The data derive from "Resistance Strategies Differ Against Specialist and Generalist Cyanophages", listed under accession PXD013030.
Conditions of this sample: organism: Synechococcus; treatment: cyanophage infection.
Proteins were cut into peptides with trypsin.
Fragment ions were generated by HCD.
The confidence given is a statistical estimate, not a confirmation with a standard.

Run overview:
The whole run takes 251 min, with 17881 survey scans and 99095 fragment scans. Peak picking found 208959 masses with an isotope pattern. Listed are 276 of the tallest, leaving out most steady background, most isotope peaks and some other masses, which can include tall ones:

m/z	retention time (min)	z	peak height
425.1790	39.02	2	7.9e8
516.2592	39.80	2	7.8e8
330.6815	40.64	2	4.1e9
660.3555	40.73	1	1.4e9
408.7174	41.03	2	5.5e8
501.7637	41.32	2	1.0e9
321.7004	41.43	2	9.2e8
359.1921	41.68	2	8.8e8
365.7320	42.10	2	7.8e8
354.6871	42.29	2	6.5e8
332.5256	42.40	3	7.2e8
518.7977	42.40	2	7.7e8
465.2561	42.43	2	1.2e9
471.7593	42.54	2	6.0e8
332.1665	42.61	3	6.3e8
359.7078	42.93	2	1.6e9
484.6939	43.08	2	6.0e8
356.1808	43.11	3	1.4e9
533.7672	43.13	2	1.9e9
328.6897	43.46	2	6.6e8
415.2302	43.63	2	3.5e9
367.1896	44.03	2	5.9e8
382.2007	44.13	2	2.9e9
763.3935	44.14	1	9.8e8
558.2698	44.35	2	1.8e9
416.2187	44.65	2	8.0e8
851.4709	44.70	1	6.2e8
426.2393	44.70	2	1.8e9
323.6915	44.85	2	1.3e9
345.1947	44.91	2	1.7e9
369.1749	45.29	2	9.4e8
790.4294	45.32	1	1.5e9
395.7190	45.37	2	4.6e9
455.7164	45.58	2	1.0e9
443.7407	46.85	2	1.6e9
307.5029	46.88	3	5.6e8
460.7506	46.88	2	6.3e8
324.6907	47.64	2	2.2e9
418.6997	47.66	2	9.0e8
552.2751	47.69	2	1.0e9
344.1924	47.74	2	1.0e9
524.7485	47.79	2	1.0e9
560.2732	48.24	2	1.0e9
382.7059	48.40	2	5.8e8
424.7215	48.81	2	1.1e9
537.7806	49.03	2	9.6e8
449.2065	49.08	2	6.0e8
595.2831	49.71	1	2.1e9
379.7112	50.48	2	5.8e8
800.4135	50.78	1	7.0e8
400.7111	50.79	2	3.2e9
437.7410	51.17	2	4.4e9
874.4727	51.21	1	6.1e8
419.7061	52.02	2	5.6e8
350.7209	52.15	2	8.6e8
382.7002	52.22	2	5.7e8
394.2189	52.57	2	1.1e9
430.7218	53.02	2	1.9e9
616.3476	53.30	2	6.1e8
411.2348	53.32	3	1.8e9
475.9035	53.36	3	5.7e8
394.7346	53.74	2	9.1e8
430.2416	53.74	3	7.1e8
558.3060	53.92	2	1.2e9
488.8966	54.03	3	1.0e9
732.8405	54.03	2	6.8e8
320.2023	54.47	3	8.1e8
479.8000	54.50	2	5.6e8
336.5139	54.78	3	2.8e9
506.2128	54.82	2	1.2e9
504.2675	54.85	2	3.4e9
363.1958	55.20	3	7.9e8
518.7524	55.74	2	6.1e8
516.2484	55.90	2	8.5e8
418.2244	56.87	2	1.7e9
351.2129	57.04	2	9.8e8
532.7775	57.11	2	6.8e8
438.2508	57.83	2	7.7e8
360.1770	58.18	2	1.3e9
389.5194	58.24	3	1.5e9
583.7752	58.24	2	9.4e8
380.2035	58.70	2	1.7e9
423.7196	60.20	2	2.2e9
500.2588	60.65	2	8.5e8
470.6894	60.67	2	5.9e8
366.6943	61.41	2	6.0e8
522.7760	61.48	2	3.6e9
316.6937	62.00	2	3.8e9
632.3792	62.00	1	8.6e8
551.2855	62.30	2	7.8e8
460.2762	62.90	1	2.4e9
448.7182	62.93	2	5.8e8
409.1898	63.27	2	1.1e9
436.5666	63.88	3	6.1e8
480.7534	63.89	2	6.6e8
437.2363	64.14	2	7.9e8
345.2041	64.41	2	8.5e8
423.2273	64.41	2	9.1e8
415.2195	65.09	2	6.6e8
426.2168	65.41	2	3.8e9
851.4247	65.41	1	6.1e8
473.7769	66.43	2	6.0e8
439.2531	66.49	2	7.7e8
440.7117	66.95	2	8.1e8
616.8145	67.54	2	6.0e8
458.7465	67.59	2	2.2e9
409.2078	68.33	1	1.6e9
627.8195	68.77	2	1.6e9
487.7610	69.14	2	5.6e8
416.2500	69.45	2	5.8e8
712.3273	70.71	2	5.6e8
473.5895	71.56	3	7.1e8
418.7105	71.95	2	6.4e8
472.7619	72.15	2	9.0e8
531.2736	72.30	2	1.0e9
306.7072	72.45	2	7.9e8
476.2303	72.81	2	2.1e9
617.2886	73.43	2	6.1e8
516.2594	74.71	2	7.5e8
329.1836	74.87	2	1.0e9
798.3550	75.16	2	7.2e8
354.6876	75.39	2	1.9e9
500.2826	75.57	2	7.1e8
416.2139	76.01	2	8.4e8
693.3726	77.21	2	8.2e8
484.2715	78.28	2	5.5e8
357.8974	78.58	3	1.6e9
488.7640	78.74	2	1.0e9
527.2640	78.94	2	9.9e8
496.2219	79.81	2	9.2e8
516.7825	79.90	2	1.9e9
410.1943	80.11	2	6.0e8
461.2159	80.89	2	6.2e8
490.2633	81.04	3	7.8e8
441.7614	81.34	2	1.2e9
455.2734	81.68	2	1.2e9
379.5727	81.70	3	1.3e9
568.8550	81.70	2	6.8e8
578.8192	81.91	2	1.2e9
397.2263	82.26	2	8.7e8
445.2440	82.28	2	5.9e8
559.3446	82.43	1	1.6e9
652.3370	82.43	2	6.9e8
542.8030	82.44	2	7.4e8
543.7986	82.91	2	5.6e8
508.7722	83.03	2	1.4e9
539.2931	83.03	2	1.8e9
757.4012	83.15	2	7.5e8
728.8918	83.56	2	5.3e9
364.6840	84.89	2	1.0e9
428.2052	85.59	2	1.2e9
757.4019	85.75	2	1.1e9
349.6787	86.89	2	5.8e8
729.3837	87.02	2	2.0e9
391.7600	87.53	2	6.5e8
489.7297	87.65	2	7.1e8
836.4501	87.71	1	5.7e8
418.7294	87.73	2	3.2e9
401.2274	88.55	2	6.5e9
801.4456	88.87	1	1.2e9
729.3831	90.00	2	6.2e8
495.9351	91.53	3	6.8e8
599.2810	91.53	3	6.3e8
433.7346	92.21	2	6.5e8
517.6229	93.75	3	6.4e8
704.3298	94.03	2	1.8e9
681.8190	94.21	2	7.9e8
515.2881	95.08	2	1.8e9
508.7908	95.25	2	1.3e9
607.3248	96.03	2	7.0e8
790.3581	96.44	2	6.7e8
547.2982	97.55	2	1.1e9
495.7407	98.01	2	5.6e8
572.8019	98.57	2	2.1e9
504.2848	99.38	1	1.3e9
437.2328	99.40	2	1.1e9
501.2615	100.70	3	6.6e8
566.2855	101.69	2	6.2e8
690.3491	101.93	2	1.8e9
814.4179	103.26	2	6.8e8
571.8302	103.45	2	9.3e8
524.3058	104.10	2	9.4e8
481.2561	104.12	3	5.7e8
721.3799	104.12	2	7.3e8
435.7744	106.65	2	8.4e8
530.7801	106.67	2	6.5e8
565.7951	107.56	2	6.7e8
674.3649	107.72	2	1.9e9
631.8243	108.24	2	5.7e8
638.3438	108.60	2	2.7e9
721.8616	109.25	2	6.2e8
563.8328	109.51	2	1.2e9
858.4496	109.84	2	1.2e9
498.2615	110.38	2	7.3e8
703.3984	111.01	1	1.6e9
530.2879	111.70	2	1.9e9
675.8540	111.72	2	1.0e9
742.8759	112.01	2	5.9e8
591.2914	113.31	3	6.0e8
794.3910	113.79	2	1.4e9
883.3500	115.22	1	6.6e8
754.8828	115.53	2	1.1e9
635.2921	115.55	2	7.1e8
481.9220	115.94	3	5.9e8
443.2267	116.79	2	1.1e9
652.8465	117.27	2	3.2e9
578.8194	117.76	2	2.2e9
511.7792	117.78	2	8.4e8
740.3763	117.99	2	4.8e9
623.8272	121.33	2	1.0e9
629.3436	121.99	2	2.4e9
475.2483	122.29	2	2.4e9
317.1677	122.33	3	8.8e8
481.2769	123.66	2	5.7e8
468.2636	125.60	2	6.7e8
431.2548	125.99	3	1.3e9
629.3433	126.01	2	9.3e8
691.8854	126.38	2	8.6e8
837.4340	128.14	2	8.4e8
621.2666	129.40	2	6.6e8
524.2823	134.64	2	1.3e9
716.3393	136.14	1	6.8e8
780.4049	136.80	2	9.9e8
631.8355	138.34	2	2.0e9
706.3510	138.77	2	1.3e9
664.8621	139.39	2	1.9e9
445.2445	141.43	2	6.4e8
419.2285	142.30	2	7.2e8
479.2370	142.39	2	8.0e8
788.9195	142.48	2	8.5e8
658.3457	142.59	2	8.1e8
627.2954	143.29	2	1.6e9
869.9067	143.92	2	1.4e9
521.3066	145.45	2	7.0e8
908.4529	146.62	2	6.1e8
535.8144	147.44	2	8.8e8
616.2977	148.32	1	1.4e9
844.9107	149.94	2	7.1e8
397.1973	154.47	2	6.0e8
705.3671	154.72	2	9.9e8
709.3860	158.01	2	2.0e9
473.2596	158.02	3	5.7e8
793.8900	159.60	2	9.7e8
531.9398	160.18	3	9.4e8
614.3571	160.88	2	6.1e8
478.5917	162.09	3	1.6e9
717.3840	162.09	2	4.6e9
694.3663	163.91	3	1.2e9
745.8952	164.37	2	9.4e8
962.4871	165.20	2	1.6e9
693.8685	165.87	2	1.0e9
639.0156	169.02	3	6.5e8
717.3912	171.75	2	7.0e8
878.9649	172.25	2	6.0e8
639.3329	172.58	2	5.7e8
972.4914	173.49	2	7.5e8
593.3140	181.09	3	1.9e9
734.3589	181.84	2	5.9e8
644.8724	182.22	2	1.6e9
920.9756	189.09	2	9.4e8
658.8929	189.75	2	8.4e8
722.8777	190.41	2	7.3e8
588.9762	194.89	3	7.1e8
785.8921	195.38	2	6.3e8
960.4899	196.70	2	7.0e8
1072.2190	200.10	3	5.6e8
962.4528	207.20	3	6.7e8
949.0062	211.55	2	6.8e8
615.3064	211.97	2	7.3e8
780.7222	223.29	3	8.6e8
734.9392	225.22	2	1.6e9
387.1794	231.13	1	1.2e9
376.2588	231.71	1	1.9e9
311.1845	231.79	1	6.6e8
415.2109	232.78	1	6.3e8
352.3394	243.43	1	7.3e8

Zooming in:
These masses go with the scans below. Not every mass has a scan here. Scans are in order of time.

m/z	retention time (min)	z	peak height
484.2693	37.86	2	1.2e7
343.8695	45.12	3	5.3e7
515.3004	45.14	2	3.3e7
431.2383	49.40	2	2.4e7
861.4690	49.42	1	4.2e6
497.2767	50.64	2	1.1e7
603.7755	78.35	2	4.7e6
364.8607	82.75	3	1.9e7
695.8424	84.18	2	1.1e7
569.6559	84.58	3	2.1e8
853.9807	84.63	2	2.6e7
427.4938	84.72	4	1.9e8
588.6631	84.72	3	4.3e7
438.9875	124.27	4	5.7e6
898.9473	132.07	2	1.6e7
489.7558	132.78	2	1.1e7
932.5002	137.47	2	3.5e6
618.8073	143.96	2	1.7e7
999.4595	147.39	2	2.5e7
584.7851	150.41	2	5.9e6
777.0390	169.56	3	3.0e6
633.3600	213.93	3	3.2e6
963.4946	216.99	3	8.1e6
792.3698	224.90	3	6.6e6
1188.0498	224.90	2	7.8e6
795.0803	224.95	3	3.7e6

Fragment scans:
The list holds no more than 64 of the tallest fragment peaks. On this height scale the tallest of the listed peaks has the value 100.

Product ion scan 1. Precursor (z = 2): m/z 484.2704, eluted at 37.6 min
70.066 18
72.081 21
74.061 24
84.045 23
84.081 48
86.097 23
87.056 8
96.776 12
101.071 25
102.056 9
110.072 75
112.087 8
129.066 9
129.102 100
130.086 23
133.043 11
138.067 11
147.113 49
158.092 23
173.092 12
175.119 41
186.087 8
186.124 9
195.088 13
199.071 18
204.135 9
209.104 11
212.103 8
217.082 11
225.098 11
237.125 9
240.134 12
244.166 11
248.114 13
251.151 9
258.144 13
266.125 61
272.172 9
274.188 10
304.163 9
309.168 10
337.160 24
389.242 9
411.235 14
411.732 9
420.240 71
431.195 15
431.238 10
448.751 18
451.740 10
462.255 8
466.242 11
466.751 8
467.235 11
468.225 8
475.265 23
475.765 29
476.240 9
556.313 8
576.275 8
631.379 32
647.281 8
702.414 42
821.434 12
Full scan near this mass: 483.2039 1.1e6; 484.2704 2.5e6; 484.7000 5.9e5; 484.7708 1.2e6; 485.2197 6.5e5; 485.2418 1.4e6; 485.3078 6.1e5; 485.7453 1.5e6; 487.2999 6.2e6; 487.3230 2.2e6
Fragment ions: 147.113 is y1 +K; 389.242 is y3 +LE; 631.379 is y6 +GGK; 702.414 is y7 +A; 420.240 is y8 2+ +H; 448.751 is y9 2+ +G; 129.066 is b2 +AG; 266.125 is b3 +H; 337.160 is b4 +A; 821.434 is b9; 129.102 is y1-H2O; 130.086 is y1-NH3; 258.144 is y2-H2O; 411.235 is y8-H2O 2+; 411.732 is y8-NH3 2+; 248.114 is b3-H2O; 101.071 is a2; 309.168 is a4; 475.265 is p-H2O 2+; 186.087 is AGG internal; 186.124 is GK internal; 195.088 is GH internal; 209.104 is HA internal; 84.045 is imm. E-H2O; 84.081 is imm. K-NH3; 86.097 is imm. L/I; 102.056 is imm. E; 110.072 is imm. H
Candidate: AGHAGGKLEK (prob. 0.99)

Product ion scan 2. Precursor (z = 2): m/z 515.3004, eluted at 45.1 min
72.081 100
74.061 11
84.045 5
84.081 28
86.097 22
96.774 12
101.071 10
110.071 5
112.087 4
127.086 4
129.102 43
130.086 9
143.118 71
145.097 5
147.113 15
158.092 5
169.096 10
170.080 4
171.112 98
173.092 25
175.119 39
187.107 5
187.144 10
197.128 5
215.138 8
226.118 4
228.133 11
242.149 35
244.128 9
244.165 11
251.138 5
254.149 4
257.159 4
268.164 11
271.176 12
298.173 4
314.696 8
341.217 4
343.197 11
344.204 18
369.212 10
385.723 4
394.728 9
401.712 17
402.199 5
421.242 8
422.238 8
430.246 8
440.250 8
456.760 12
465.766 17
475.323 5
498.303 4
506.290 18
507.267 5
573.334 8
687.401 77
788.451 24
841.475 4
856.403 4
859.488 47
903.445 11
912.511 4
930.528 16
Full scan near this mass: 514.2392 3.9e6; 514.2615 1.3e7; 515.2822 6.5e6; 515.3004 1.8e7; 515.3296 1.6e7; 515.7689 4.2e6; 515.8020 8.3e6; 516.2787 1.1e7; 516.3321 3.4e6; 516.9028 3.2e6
Fragment ions: 147.113 is y1 +K; 475.323 is y4 +TVK; 687.401 is y6 +PD; 344.204 is y6 2+; 788.451 is y7 +T; 394.728 is y7 2+; 859.488 is y8 +A; 430.246 is y8 2+; 930.528 is y9 +A; 465.766 is y9 2+; 171.112 is b2 +VA; 242.149 is b3 +A; 343.197 is b4 +T; 440.250 is b5 +P; 129.102 is y1-H2O; 130.086 is y1-NH3; 385.723 is y7-H2O 2+; 841.475 is y8-H2O; 421.242 is y8-H2O 2+; 912.511 is y9-H2O; 456.760 is y9-H2O 2+; 422.238 is b5-H2O; 143.118 is a2; 506.290 is p-H2O 2+; 145.097 is AT-CO internal; 173.092 is AT internal; 226.118 is AAT-H2O internal; 244.128 is AAT internal; 72.081 is imm. V; 74.061 is imm. T; 84.081 is imm. K-NH3
Candidate: VAATPDTVKK (prob. 0.99)

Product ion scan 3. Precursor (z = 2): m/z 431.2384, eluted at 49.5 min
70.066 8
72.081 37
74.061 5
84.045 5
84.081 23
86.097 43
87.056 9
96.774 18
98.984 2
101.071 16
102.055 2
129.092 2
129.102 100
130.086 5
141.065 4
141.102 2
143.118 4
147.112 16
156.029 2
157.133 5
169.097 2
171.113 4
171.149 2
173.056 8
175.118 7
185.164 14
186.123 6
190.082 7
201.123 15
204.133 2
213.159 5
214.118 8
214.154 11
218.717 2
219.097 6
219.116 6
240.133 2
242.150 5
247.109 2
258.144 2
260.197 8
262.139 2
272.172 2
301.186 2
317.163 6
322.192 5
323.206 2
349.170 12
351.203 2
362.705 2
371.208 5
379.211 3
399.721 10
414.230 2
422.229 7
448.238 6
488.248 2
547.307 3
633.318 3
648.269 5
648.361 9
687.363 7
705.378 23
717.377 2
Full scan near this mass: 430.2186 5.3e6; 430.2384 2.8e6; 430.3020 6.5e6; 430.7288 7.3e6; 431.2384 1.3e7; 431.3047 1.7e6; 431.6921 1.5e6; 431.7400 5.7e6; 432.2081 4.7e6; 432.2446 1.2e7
Fragment ions: 147.112 is y1 +K; 262.139 is y2 +D; 349.170 is y3 +S; 448.238 is y4 +V; 547.307 is y5 +V; 648.361 is y6 +T; 705.378 is y7 +G; 214.118 is b2 +[+57.0215]-VG; 414.230 is b4 +TV; 130.086 is y1-NH3; 687.363 is y7-H2O; 129.102 is a1; 186.123 is a2; 422.229 is p-H2O 2+; 201.123 is TV internal; 240.133 is GTV-H2O internal; 258.144 is GTV internal; 72.081 is imm. V; 74.061 is imm. T; 84.081 is imm. K-NH3
Candidate: [+57.0215]-VGTVVSDK (prob. 0.90)

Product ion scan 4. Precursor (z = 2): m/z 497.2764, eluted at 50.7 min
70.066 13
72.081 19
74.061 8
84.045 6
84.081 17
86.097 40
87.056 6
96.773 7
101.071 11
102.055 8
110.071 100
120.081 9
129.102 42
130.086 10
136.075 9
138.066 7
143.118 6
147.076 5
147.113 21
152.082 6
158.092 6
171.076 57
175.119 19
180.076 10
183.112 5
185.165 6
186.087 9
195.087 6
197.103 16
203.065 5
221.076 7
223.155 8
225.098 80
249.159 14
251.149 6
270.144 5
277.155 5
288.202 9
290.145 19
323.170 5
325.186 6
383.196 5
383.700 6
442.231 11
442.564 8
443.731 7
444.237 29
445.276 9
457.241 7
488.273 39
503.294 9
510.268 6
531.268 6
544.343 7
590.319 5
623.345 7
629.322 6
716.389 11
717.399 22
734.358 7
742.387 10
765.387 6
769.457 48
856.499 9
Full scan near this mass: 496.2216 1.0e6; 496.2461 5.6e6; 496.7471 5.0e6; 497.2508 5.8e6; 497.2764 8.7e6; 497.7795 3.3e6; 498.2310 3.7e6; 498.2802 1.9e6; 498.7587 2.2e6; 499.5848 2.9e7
Fragment ions: 147.113 is y1 +K; 445.276 is y4 +ANI; 544.343 is y5 +V; 769.457 is y7 +PQ; 225.098 is b2 +HS; 734.358 is b7; 129.102 is y1-H2O; 130.086 is y1-NH3; 531.268 is b5-H2O; 197.103 is a2; 488.273 is p-H2O 2+; 158.092 is AN-CO internal; 186.087 is AN internal; 325.186 is PQV internal; 510.268 is PQVAN internal; 70.066 is imm. P; 72.081 is imm. V; 84.045 is imm. Q-NH3; 84.081 is imm. K-NH3; 86.097 is imm. L/I; 87.056 is imm. N; 101.071 is imm. Q; 110.071 is imm. H
Candidate: HSPQVANIK (prob. 0.99)

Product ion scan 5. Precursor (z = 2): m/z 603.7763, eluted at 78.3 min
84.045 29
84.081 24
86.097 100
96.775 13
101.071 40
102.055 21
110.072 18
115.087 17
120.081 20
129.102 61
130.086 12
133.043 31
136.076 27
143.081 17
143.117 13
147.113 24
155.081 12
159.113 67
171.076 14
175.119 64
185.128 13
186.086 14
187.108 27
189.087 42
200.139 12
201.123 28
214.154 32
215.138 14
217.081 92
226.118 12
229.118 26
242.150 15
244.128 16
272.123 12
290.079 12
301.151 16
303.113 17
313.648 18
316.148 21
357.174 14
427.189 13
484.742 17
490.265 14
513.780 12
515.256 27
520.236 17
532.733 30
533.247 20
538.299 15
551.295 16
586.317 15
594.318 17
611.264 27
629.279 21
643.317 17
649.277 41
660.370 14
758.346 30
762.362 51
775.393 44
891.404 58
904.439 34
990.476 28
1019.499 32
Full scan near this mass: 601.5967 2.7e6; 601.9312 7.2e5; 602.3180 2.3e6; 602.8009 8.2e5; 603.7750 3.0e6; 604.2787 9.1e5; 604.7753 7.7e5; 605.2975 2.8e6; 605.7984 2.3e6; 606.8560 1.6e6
Fragment ions: 175.119 is y1 +R; 520.236 is y4 +ESE; 649.277 is y5 +E; 762.362 is y6 +L; 891.404 is y7 +E; 990.476 is y8 +V; 217.081 is b2 +SE; 316.148 is b3 +V; 189.087 is a2; 84.045 is imm. E-H2O; 86.097 is imm. L/I; 102.055 is imm. E
Candidate: SEVELEESER (prob. 0.99)

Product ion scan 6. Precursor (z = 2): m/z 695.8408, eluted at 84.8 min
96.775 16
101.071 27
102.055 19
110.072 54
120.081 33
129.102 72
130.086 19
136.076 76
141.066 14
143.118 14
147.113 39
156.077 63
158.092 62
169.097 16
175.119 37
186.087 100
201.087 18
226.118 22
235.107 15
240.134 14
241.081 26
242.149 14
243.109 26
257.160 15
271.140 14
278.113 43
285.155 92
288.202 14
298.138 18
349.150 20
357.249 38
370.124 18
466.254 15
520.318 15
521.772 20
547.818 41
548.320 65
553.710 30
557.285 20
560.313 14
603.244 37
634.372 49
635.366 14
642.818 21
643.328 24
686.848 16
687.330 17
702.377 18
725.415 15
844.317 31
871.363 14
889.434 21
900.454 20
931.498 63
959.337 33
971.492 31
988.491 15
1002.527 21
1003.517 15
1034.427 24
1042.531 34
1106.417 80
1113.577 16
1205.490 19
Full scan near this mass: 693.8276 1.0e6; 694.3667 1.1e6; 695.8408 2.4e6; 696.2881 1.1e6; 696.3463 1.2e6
Fragment ions: no ion series assigned
Candidate: none found

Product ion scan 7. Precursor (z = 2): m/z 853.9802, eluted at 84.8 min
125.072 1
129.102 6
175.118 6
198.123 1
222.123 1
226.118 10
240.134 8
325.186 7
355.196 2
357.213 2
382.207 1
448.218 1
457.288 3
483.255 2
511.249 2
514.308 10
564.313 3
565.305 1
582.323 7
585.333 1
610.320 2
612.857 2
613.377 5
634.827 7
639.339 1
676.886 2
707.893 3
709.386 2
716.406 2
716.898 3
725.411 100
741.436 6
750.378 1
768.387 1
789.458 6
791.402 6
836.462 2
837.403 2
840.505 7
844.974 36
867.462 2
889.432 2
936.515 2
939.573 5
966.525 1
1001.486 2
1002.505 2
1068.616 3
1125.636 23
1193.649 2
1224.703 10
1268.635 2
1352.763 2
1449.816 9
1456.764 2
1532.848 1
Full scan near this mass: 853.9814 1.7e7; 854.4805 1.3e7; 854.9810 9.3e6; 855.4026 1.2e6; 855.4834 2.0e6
Fragment ions: 175.118 is y1 +R; 457.288 is y4 +PGK; 514.308 is y5 +G; 613.377 is y6 +V; 741.436 is y7 +Q; 840.505 is y8 +V; 939.573 is y9 +V; 1068.616 is y10 +E; 1125.636 is y11 +G; 1224.703 is y12 +V; 612.857 is y12 2+; 1352.763 is y13 +Q; 676.886 is y13 2+; 1449.816 is y14 +P; 725.411 is y14 2+; 789.458 is y15 2+ +K; 355.196 is b3 +EKP; 483.255 is b4 +Q; 582.323 is b5 +V; 639.339 is b6 +G; 768.387 is b7 +E; 867.462 is b8 +V; 966.525 is b9 +V; 1193.649 is b11 +QV; 1532.848 is b15; 716.406 is y14-H2O 2+; 716.898 is y14-NH3 2+; 240.134 is b2-H2O; 564.313 is b5-H2O; 750.378 is b7-H2O; 844.974 is p-H2O 2+; 198.123 is PQ-CO internal; 226.118 is PQ internal; 325.186 is PQV internal; 382.207 is PQVG internal; 511.249 is PQVGE internal; 610.320 is PQVGEV internal
Candidate: EKPQVGEVVQVGPGKR (prob. 0.99)

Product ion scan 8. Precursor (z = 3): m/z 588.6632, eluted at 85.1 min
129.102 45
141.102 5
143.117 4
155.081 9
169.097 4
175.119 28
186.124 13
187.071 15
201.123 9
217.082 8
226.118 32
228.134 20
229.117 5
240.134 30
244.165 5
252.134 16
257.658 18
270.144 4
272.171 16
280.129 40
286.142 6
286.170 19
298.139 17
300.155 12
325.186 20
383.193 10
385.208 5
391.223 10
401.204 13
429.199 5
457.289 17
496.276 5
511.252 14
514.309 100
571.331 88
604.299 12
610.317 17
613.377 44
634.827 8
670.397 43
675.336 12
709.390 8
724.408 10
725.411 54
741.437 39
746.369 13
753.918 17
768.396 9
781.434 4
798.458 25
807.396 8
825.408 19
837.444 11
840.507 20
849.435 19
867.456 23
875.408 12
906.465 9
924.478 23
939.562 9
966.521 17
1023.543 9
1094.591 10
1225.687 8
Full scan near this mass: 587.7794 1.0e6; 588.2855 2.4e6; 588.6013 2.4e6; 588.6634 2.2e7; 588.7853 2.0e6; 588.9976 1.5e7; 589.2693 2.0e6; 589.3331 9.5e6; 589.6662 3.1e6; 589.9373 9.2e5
Fragment ions: 175.119 is y1 +R; 457.289 is y4 +PGK; 514.309 is y5 +G; 257.658 is y5 2+; 613.377 is y6 +V; 741.437 is y7 +Q; 840.507 is y8 +V; 725.411 is y14 2+; 187.071 is b1 +[+57.0215]-E; 825.408 is b7; 924.478 is b8 +V; 1023.543 is b9 +V; 724.408 is y7-NH3; 298.139 is b2-NH3; 807.396 is b7-H2O; 906.465 is b8-H2O; 286.142 is VGE internal; 325.186 is PQV internal; 385.208 is VGEV internal; 511.252 is PQVGE internal; 610.317 is PQVGEV internal
Candidate: [+57.0215]-EKPQVGEVVQVGPGKR (prob. 0.40) / EK[+57.0215]PQVGEVVQVGPGKR (prob. 0.10) / E[+57.0215]KPQVGEVVQVGPGKR (prob. 0.10) / EKPQVGE[+57.0215]VVQVGPGKR (prob. 0.05)

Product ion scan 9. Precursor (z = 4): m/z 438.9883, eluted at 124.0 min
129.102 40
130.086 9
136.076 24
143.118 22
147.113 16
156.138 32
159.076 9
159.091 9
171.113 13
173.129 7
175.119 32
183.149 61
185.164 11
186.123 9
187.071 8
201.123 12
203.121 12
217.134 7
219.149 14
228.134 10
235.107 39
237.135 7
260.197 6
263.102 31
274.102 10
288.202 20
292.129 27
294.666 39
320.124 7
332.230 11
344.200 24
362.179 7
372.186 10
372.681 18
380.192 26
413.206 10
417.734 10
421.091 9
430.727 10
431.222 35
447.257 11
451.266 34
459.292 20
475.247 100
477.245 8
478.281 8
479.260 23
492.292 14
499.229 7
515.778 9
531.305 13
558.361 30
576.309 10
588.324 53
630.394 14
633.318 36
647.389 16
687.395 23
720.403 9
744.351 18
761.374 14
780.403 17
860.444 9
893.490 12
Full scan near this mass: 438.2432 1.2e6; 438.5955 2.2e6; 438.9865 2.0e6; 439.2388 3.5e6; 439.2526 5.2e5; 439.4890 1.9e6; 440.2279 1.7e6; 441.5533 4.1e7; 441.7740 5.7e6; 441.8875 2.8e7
Fragment ions: 147.113 is y1 +K; 332.230 is y3 +GK; 447.257 is y4 +D; 633.318 is y6 +GE; 761.374 is y7 +Q; 860.444 is y8 +V; 430.727 is y8 2+; 515.778 is y10 2+ +GL; 380.192 is b3 +LEH; 479.260 is b4 +V; 576.309 is b5 +P; 780.403 is b7 +FG; 893.490 is b8 +L; 129.102 is y1-H2O; 130.086 is y1-NH3; 744.351 is y7-NH3; 372.186 is y7-H2O 2+; 372.681 is y7-NH3 2+; 362.179 is b3-H2O; 451.266 is a4
Candidate: LEHVPFGLVQGEDGKK (prob. 0.99)

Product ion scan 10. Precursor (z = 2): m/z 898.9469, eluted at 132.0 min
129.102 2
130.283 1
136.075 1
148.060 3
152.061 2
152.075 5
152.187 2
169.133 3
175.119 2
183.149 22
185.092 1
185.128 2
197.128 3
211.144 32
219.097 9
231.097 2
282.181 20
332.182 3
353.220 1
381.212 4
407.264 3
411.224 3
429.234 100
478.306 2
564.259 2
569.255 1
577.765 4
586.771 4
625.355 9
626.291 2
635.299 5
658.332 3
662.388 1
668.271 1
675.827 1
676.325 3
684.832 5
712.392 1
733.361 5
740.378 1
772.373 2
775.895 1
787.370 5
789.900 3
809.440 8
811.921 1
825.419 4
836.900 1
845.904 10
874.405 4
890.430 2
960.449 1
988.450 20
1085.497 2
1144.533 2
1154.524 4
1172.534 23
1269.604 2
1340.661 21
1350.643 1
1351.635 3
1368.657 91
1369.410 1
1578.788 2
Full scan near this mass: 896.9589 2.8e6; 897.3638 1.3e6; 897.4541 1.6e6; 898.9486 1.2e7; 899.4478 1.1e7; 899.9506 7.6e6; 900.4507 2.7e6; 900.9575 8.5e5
Fragment ions: 148.060 is y1 +E; 219.097 is y2 +A; 332.182 is y3 +L; 429.234 is y4 +P; 625.355 is y6 +PV; 712.392 is y7 +S; 809.440 is y8 +P; 658.332 is b5; 787.370 is b6 +E; 874.405 is b7 +S; 988.450 is b8 +N; 1085.497 is b9 +P; 1172.534 is b10 +S; 586.771 is b10 2+; 635.299 is b11 2+ +P; 1368.657 is b12 +V; 684.832 is b12 2+; 733.361 is b13 2+ +P; 1578.788 is b14 +L; 789.900 is b14 2+; 825.419 is b15 2+ +A; 411.224 is y4-H2O; 1154.524 is b10-H2O; 577.765 is b10-H2O 2+; 626.291 is b11-H2O 2+; 1350.643 is b12-H2O; 1351.635 is b12-NH3; 675.827 is b12-H2O 2+; 676.325 is b12-NH3 2+; 960.449 is a8; 1144.533 is a10; 1340.661 is a12; 890.430 is p-NH3 2+; 169.133 is PV-CO internal; 183.149 is PL-CO internal; 185.092 is PS internal; 185.128 is LA internal; 197.128 is PV internal; 211.144 is PL internal; 282.181 is PLA internal; 381.212 is PSPV internal; 407.264 is PVPL internal
Candidate: VREC[+57.0215]LESNPSPVPLAE (prob. 0.99)

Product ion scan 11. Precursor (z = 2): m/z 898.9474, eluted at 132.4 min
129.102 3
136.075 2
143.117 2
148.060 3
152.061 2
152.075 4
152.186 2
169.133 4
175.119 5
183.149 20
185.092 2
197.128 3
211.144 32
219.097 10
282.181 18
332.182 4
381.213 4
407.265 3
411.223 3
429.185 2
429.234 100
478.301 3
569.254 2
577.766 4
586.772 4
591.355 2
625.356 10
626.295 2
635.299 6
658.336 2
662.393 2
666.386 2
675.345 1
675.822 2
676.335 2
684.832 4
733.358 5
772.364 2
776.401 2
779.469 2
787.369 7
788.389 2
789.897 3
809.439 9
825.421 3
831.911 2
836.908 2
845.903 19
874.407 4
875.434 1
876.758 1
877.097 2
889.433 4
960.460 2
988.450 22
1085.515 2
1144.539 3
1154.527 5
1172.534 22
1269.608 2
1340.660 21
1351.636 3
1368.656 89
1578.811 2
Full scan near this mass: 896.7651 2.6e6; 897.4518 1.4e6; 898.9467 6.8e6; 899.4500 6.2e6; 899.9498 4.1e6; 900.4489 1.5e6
The same precursor as scan 10 and at about the same time. Shared peaks include that scan's b14 2+, b15 2+, y1, y2, y3, y4, y6 and y8.
Fragment ions: 148.060 is y1 +E; 219.097 is y2 +A; 332.182 is y3 +L; 429.234 is y4 +P; 625.356 is y6 +PV; 809.439 is y8 +PS; 658.336 is b5; 787.369 is b6 +E; 874.407 is b7 +S; 988.450 is b8 +N; 1172.534 is b10 +PS; 586.772 is b10 2+; 635.299 is b11 2+ +P; 1368.656 is b12 +V; 684.832 is b12 2+; 733.358 is b13 2+ +P; 789.897 is b14 2+ +L; 825.421 is b15 2+ +A; 411.223 is y4-H2O; 1154.527 is b10-H2O; 577.766 is b10-H2O 2+; 626.295 is b11-H2O 2+; 1351.636 is b12-NH3; 675.822 is b12-H2O 2+; 960.460 is a8; 1144.539 is a10; 1340.660 is a12; 169.133 is PV-CO internal; 183.149 is PL-CO internal; 185.092 is PS internal; 197.128 is PV internal; 211.144 is PL internal; 282.181 is PLA internal; 381.213 is PSPV internal; 407.265 is PVPL internal; 478.301 is PVPLA internal
Candidate: VREC[+57.0215]LESNPSPVPLAE (prob. 0.99)

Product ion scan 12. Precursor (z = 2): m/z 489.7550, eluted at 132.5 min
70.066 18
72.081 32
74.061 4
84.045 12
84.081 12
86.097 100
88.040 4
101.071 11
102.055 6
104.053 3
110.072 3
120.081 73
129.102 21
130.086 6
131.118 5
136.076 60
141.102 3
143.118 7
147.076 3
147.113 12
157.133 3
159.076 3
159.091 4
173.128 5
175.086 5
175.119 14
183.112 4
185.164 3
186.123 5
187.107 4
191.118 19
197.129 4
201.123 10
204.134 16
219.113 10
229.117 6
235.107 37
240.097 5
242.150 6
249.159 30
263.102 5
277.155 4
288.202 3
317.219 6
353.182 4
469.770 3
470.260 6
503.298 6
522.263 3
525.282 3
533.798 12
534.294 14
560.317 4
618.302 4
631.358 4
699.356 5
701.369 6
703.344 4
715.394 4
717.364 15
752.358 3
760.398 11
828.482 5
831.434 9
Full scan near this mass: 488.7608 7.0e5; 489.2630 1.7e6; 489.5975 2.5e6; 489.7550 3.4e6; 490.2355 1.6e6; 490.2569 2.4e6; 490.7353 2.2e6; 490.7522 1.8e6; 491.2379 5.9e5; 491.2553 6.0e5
Fragment ions: 147.113 is y1 +K; 204.134 is y2 +G; 317.219 is y3 +L; 503.298 is y4 +W; 631.358 is y5 +Q; 760.398 is y6 +E; 831.434 is y7 +A; 219.113 is b2 +FA; 129.102 is y1-H2O; 130.086 is y1-NH3; 186.123 is y2-H2O; 187.107 is y2-NH3; 191.118 is a2; 84.045 is imm. E-H2O; 84.081 is imm. K-NH3; 86.097 is imm. L/I; 101.071 is imm. Q; 102.055 is imm. E; 120.081 is imm. F; 159.091 is imm. W
Candidate: FAEQWLGK (prob. 0.98)

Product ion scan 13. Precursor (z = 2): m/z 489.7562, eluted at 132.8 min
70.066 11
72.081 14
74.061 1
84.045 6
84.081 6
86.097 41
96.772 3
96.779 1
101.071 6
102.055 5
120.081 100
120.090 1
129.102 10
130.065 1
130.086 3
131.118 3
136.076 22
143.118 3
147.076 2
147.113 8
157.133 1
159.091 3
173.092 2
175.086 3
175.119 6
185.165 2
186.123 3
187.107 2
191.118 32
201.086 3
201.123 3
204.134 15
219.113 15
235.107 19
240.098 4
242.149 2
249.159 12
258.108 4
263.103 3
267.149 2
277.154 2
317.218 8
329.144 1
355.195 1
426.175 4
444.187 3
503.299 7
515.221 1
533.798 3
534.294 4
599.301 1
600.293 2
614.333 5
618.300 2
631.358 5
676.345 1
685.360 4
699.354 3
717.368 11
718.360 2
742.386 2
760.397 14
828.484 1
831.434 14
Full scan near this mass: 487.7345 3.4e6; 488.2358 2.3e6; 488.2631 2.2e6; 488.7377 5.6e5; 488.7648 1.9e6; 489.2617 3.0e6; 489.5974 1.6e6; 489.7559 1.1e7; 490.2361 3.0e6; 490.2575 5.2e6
Same precursor as scan 12 and at about the same time. Shared peaks include scan 12's b2, y1, y2, y3, y4, y5, y6 and y7.
Fragment ions: 147.113 is y1 +K; 204.134 is y2 +G; 317.218 is y3 +L; 503.299 is y4 +W; 631.358 is y5 +Q; 760.397 is y6 +E; 831.434 is y7 +A; 219.113 is b2 +FA; 129.102 is y1-H2O; 130.086 is y1-NH3; 186.123 is y2-H2O; 187.107 is y2-NH3; 614.333 is y5-NH3; 742.386 is y6-H2O; 191.118 is a2; 173.092 is AE-CO internal; 201.086 is AE internal; 240.098 is EQ-H2O internal; 258.108 is EQ internal; 329.144 is AEQ internal; 426.175 is EQW-H2O internal; 444.187 is EQW internal; 515.221 is AEQW internal; 84.045 is imm. E-H2O; 84.081 is imm. K-NH3; 86.097 is imm. L/I; 101.071 is imm. Q; 102.055 is imm. E; 120.081 is imm. F; 159.091 is imm. W
Candidate: FAEQWLGK (prob. 0.99)

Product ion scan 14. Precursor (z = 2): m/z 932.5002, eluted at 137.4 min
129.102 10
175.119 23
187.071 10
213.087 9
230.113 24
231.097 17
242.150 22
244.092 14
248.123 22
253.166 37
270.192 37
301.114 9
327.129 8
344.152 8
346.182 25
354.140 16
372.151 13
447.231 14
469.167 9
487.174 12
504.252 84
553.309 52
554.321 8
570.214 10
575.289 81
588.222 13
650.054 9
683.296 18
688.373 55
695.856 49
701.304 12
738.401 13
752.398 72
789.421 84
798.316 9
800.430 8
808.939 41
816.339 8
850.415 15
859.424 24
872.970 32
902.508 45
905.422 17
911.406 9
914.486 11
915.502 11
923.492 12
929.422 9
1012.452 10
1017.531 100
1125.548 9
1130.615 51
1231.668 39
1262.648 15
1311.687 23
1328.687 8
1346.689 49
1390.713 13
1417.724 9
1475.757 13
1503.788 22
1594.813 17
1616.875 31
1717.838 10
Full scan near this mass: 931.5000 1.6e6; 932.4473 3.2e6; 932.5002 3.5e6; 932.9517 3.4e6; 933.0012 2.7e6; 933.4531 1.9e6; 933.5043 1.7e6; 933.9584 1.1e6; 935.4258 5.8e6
Fragment ions: 248.123 is y2 +QT; 1311.687 is y13; 1594.813 is y16 +PGE; 270.192 is b2 +LR; 553.309 is b5 +PGE; 1262.648 is b13; 1390.713 is b14 +Q; 695.856 is b14 2+; 1503.788 is b15 +L; 752.398 is b15 2+; 1616.875 is b16 +L; 808.939 is b16 2+; 872.970 is b17 2+ +Q; 230.113 is y2-H2O; 231.097 is y2-NH3; 253.166 is b2-NH3; 915.502 is b9-H2O; 800.430 is b16-NH3 2+; 923.492 is p-H2O 2+
Candidate: LRPGEPPSVSGGQQLLQT (prob. 0.90)

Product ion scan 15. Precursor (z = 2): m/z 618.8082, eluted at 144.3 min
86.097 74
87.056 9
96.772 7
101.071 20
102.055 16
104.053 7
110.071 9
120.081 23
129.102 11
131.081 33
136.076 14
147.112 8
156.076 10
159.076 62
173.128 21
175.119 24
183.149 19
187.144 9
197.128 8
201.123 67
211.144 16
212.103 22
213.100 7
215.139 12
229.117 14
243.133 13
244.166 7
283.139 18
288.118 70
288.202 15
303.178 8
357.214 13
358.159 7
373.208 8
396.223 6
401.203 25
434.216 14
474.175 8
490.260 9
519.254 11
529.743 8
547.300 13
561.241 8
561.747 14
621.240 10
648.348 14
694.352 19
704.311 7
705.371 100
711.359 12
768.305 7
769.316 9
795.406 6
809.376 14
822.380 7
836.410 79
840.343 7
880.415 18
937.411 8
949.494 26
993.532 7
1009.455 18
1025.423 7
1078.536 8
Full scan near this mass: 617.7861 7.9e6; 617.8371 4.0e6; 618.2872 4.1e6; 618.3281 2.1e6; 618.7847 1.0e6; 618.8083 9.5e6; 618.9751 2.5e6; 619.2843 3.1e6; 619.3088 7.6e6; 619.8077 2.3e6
Fragment ions: 175.119 is y1 +R; 303.178 is y2 +Q; 434.216 is y3 +M; 547.300 is y4 +L; 648.348 is y5 +T; 705.371 is y6 +G; 836.410 is y7 +M; 949.494 is y8 +L; 1078.536 is y9 +E; 159.076 is b2 +SA; 288.118 is b3 +E; 401.203 is b4 +L; 131.081 is a2; 373.208 is a4; 187.144 is TL-CO internal; 197.128 is TL-H2O internal; 215.139 is TL internal; 243.133 is EL internal; 86.097 is imm. L/I; 101.071 is imm. Q; 102.055 is imm. E; 104.053 is imm. M
Candidate: SAELMGTLMQR (prob. 0.99)

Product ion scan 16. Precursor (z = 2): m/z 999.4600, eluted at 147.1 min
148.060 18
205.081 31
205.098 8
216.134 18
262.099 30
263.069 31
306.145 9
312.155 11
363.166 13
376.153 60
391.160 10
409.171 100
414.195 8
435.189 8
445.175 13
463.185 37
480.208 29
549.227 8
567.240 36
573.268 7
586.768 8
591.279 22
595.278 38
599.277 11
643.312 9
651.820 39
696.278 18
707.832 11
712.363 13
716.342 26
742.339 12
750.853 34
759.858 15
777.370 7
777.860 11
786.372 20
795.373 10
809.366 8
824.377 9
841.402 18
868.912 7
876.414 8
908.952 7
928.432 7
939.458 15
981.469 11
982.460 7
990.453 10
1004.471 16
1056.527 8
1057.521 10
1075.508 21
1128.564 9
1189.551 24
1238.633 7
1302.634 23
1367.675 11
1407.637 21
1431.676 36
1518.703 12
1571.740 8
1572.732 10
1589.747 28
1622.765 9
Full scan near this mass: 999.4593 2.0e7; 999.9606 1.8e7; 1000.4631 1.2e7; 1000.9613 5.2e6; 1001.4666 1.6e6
Fragment ions: 148.060 is y1 +E; 205.081 is y2 +G; 409.171 is y4 +FG; 480.208 is y5 +A; 567.240 is y6 +S; 696.278 is y7 +E; 809.366 is y8 +L; 1407.637 is y14; 1622.765 is y16 +SK; 263.069 is b2 +M[+15.9949]D; 376.153 is b3 +L; 463.185 is b4 +S; 591.279 is b5 +K; 876.414 is b8 +PST; 1004.471 is b9 +Q; 1075.508 is b10 +A; 1189.551 is b11 +N; 595.278 is b11 2+; 1302.634 is b12 +L; 651.820 is b12 2+; 1431.676 is b13 +E; 716.342 is b13 2+; 1518.703 is b14 +S; 759.858 is b14 2+; 1589.747 is b15 +A; 795.373 is b15 2+; 868.912 is b16 2+ +F; 391.160 is y4-H2O; 549.227 is y6-H2O; 312.155 is b3-CH4SO; 445.175 is b4-H2O; 573.268 is b5-H2O; 586.768 is b11-NH3 2+; 1238.633 is b12-CH4SO; 643.312 is b12-NH3 2+; 1367.675 is b13-CH4SO; 707.832 is b13-NH3 2+; 750.853 is b14-H2O 2+; 1571.740 is b15-H2O; 1572.732 is b15-NH3; 786.372 is b15-H2O 2+; 435.189 is a4; 990.453 is p-H2O 2+; 205.098 is FG internal; 216.134 is SK internal; 306.145 is SAF internal; 363.166 is SAFG internal; 414.195 is PSTQ internal; 599.277 is PSTQAN internal
Candidate: M[+15.9949]DLSKPSTQANLESAFGGE (prob. 0.99)

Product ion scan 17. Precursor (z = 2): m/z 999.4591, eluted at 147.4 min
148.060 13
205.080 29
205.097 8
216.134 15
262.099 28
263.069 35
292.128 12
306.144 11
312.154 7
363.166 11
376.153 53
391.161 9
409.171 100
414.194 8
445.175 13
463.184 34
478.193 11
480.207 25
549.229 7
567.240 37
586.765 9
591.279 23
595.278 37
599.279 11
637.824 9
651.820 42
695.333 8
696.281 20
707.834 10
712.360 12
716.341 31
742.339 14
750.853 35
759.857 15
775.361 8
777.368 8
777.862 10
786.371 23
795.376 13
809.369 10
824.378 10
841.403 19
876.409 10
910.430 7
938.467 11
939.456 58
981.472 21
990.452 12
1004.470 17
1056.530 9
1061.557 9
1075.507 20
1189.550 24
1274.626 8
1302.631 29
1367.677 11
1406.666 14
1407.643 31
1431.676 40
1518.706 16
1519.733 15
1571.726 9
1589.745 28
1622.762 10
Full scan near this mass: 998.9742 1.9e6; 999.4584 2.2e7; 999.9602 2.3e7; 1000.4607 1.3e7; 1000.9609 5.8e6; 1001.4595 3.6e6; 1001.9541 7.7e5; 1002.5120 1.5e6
The same precursor as scan 16 and at about the same time. The peaks in common include scan 16's y2, y4, y5, y6, y7, y8, y14 and y16.
Fragment ions: 148.060 is y1 +E; 205.080 is y2 +G; 409.171 is y4 +FG; 480.207 is y5 +A; 567.240 is y6 +S; 696.281 is y7 +E; 809.369 is y8 +L; 1407.643 is y14; 1622.762 is y16 +SK; 263.069 is b2 +M[+15.9949]D; 376.153 is b3 +L; 463.184 is b4 +S; 591.279 is b5 +K; 775.361 is b7 +PS; 876.409 is b8 +T; 1004.470 is b9 +Q; 1075.507 is b10 +A; 1189.550 is b11 +N; 595.278 is b11 2+; 1302.631 is b12 +L; 651.820 is b12 2+; 1431.676 is b13 +E; 716.341 is b13 2+; 1518.706 is b14 +S; 759.857 is b14 2+; 1589.745 is b15 +A; 795.376 is b15 2+; 391.161 is y4-H2O; 549.229 is y6-H2O; 312.154 is b3-CH4SO; 445.175 is b4-H2O; 586.765 is b11-NH3 2+; 1367.677 is b13-CH4SO; 707.834 is b13-NH3 2+; 750.853 is b14-H2O 2+; 1571.726 is b15-H2O; 786.371 is b15-H2O 2+; 990.452 is p-H2O 2+; 205.097 is FG internal; 216.134 is SK internal; 306.144 is SAF internal; 363.166 is SAFG internal; 414.194 is PSTQ internal; 599.279 is PSTQAN internal
Candidate: M[+15.9949]DLSKPSTQANLESAFGGE (prob. 0.99)

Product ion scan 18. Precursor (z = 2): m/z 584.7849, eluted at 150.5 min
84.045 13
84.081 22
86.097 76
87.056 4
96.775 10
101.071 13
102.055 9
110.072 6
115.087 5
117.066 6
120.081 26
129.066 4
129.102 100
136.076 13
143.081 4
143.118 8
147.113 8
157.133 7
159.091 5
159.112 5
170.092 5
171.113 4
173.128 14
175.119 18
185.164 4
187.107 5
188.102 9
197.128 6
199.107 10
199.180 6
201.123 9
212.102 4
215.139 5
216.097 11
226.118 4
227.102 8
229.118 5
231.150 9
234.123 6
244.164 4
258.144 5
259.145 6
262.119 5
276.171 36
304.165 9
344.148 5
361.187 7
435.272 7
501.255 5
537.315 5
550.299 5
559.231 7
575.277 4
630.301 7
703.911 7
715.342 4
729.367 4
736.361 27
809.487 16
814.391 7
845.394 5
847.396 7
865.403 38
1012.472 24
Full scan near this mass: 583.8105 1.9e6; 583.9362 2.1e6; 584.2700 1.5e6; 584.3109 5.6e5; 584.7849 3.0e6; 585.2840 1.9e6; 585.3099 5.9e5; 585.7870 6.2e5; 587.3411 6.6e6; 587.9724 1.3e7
Fragment ions: 175.119 is y1 +R; 435.272 is y3 +FL; 550.299 is y4 +D; 736.361 is y6 +GE; 865.403 is y7 +E; 1012.472 is y8 +F; 304.165 is b2 +[+57.0215]-VF; 847.396 is y7-H2O; 129.102 is a1; 276.171 is a2; 84.045 is imm. E-H2O; 86.097 is imm. L/I; 102.055 is imm. E; 120.081 is imm. F
Candidate: [+57.0215]-VFEGEDFLR (prob. 0.85)

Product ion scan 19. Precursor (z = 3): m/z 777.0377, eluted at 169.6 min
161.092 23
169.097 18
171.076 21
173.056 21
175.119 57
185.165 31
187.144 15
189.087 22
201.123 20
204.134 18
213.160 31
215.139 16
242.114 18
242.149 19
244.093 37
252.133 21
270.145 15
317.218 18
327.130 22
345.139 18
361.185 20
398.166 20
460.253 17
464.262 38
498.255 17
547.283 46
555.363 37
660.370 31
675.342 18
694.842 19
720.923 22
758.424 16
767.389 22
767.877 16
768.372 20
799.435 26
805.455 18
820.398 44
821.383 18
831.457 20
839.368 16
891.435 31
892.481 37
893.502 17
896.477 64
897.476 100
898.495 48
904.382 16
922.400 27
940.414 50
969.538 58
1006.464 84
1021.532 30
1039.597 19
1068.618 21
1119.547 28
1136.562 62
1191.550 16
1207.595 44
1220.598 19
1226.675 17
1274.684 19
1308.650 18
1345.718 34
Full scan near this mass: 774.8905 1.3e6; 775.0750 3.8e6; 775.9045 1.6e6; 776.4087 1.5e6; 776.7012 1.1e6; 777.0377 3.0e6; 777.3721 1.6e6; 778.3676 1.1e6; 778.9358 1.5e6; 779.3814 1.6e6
Fragment ions: 175.119 is y1 +R; 361.185 is y3 +AD; 460.253 is y4 +V; 547.283 is y5 +S; 660.370 is y6 +L; 820.398 is y7 +C[+57.0215]; 891.435 is y8 +A; 1006.464 is y9 +D; 1119.547 is y10 +I; 1220.598 is y11 +T; 694.842 is y13 2+ +PA; 839.368 is b7; 940.414 is b8 +T; 922.400 is b8-H2O; 1191.550 is b11-H2O; 252.133 is TPA-H2O internal; 270.145 is TPA internal; 498.255 is PATID internal
Candidate: LHEDWGTTPATIDAC[+57.0215]LSVADR picked at isotope +1 (prob. 0.99)

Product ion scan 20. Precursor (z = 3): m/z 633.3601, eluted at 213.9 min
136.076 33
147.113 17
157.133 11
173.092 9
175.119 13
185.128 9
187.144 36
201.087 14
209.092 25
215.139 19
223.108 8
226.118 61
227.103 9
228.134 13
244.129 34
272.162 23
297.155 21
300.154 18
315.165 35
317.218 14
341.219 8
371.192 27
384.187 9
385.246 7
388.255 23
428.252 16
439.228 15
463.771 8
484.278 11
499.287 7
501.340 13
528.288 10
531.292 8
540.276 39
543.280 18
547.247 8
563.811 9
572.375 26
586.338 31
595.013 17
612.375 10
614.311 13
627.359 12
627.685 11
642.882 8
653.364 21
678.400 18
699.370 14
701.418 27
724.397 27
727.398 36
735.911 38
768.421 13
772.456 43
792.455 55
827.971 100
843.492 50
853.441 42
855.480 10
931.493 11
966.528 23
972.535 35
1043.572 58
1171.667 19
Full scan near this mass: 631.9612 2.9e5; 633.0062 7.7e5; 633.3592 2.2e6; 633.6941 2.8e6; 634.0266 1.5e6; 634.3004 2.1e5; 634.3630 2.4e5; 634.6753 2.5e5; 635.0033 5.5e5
Fragment ions: 147.113 is y1 +K; 317.218 is y3 +GL; 388.255 is y4 +A; 501.340 is y5 +I; 572.375 is y6 +A; 701.418 is y7 +E; 772.456 is y8 +A; 843.492 is y9 +A; 972.535 is y10 +E; 1043.572 is y11 +A; 1171.667 is y12 +K; 586.338 is y12 2+; 642.882 is y13 2+ +I; 678.400 is y14 2+ +A; 735.911 is y15 2+ +D; 792.455 is y16 2+ +L; 827.971 is y17 2+ +A; 595.013 is y18 3+ +K; 244.129 is b2 +DK; 315.165 is b3 +A; 428.252 is b4 +L; 543.280 is b5 +D; 614.311 is b6 +A; 727.398 is b7 +I; 463.771 is b9 2+ +KA; 528.288 is b10 2+ +E; 563.811 is b11 2+ +A; 699.370 is b14 2+ +AEA; 226.118 is b2-H2O; 227.103 is b2-NH3; 297.155 is b3-H2O; 627.359 is p-H2O 3+; 627.685 is p-NH3 3+; 157.133 is AL-CO internal; 173.092 is AE-CO internal; 185.128 is AL internal; 201.087 is AE internal; 300.154 is ALD internal; 371.192 is ALDA internal
Candidate: DKALDAIKAEAAEAIAGLK (prob. 0.99)

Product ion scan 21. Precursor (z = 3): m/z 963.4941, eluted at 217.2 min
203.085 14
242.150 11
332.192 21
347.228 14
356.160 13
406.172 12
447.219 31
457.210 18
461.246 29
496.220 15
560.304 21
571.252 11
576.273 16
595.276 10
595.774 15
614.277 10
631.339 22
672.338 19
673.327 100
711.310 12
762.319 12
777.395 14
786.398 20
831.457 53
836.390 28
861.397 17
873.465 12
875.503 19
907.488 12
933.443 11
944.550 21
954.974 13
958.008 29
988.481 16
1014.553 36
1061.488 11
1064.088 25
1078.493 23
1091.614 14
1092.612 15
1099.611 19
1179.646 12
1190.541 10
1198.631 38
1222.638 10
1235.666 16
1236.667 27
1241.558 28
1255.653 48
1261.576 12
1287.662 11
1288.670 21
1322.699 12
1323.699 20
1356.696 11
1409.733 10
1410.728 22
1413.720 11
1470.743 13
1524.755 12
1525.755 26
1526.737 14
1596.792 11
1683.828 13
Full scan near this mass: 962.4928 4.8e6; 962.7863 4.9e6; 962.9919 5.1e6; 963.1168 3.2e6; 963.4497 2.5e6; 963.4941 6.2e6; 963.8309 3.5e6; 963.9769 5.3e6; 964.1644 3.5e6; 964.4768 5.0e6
Fragment ions: 332.192 is y3 +NAK; 1288.670 is y12; 907.488 is y17 2+; 958.008 is y18 2+ +T; 1014.553 is y19 2+ +L; 1064.088 is y20 2+ +V; 1099.611 is y21 2+ +A; 1222.638 is y23 2+ +DM; 203.085 is b2 +AM; 762.319 is b7; 861.397 is b8 +V; 1683.828 is b16-H2O
Candidate: AMLEDMAVLTNGQLITEDAGLKLENAK (prob. 0.90)

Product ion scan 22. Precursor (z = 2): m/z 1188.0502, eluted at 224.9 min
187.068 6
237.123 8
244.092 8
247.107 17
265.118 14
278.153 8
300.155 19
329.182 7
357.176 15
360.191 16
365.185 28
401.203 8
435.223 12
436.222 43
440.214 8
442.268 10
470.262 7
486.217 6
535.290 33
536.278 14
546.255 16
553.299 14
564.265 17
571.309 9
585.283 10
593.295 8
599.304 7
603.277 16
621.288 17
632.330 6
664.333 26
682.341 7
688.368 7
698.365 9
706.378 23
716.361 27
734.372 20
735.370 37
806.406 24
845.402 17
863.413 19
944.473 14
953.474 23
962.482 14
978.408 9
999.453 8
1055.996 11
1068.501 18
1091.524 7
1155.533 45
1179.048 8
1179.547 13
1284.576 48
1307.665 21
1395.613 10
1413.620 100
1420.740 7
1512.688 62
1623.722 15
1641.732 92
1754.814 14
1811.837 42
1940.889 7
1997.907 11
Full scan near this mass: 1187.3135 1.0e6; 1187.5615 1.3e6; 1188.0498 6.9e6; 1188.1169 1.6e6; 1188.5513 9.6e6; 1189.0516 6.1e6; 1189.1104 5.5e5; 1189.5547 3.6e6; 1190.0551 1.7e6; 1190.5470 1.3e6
Fragment ions: 278.153 is y2 +MK; 365.185 is y3 +S; 436.222 is y4 +A; 535.290 is y5 +V; 664.333 is y6 +E; 735.370 is y7 +A; 806.406 is y8 +A; 953.474 is y9 +F; 1068.501 is y10 +D; 1155.533 is y11 +S; 1284.576 is y12 +E; 1413.620 is y13 +E; 1512.688 is y14 +V; 1641.732 is y15 +E; 1754.814 is y16 +I; 1811.837 is y17 +G; 1940.889 is y18 +E; 1997.907 is y19 +G; 999.453 is y19 2+; 1055.996 is y20 2+ +L; 265.118 is b2 +YT; 435.223 is b4 +LG; 564.265 is b5 +E; 621.288 is b6 +G; 734.372 is b7 +I; 863.413 is b8 +E; 962.482 is b9 +V; 1091.524 is b10 +E; 1395.613 is y13-H2O; 1623.722 is y15-H2O; 247.107 is b2-H2O; 360.191 is b3-H2O; 546.255 is b5-H2O; 603.277 is b6-H2O; 716.361 is b7-H2O; 845.402 is b8-H2O; 944.473 is b9-H2O; 237.123 is a2; 593.295 is a6; 706.378 is a7; 1179.048 is p-H2O 2+; 1179.547 is p-NH3 2+; 244.092 is GEG internal; 300.155 is LGE internal; 357.176 is LGEG internal; 401.203 is TLGE internal
Candidate: YTLGEGIEVEESDFAAEVASMK (prob. 0.99)

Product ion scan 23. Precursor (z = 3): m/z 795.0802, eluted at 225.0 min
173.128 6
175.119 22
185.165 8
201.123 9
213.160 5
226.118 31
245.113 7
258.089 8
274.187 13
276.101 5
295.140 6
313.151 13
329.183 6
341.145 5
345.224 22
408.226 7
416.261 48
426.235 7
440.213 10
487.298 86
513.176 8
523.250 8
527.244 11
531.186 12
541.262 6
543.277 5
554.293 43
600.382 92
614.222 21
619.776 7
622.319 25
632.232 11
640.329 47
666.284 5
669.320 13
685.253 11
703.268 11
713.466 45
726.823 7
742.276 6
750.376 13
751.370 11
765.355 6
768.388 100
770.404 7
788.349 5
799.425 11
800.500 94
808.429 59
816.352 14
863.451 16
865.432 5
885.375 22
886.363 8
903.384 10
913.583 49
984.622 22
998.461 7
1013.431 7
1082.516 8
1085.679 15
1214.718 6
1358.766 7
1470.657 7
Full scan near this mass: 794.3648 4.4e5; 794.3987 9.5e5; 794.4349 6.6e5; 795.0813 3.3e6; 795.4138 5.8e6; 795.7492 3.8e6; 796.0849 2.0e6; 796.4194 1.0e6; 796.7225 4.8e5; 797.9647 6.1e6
Fragment ions: 175.119 is y1 +R; 274.187 is y2 +V; 345.224 is y3 +A; 416.261 is y4 +A; 487.298 is y5 +A; 600.382 is y6 +L; 713.466 is y7 +L; 800.500 is y8 +S; 913.583 is y9 +L; 984.622 is y10 +A; 1214.718 is y12 +ET; 1358.766 is y14 +GS; 808.429 is y16 2+ +PC[+57.0215]; 440.213 is b4; 527.244 is b5 +S; 640.329 is b6 +L; 768.388 is b7 +Q; 865.432 is b8 +P; 1470.657 is b14; 799.425 is y16-H2O 2+; 863.451 is y17-H2O 2+; 622.319 is b6-H2O; 750.376 is b7-H2O; 173.128 is SL-CO internal; 201.123 is SL internal; 226.118 is PQ internal; 258.089 is PC[+57.0215] internal; 295.140 is PQS-H2O internal; 313.151 is PQS internal; 329.183 is QSL internal; 341.145 is DPQ internal; 426.235 is PQSL internal; 531.186 is PC[+57.0215]GSE internal; 554.293 is PQSLQ internal; 632.232 is PC[+57.0215]GSET internal
Candidate: VDPQSLQPC[+57.0215]GSETALSLLAAAVR (prob. 0.99)

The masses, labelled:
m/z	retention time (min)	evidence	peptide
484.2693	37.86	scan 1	AGHAGGKLEK
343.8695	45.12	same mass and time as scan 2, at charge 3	VAATPDTVKK
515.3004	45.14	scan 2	VAATPDTVKK
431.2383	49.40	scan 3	[+57.0215]-VGTVVSDK
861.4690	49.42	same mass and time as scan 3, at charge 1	[+57.0215]-VGTVVSDK
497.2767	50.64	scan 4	HSPQVANIK
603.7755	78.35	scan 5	SEVELEESER
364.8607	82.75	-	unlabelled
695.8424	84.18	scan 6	unlabelled
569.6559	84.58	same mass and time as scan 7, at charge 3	EKPQVGEVVQVGPGKR
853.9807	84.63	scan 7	EKPQVGEVVQVGPGKR
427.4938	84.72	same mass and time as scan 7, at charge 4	EKPQVGEVVQVGPGKR
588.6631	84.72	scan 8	[+57.0215]-EKPQVGEVVQVGPGKR (only a guess)
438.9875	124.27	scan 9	LEHVPFGLVQGEDGKK
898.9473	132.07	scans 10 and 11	VREC[+57.0215]LESNPSPVPLAE
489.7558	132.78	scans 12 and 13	FAEQWLGK
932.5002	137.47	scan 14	LRPGEPPSVSGGQQLLQT
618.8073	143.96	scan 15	SAELMGTLMQR
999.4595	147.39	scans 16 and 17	M[+15.9949]DLSKPSTQANLESAFGGE
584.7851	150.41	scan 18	[+57.0215]-VFEGEDFLR
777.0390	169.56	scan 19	LHEDWGTTPATIDAC[+57.0215]LSVADR picked at isotope +1
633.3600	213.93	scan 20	DKALDAIKAEAAEAIAGLK
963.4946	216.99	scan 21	AMLEDMAVLTNGQLITEDAGLKLENAK
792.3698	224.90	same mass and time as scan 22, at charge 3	YTLGEGIEVEESDFAAEVASMK
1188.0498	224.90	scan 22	YTLGEGIEVEESDFAAEVASMK
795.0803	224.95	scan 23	VDPQSLQPC[+57.0215]GSETALSLLAAAVR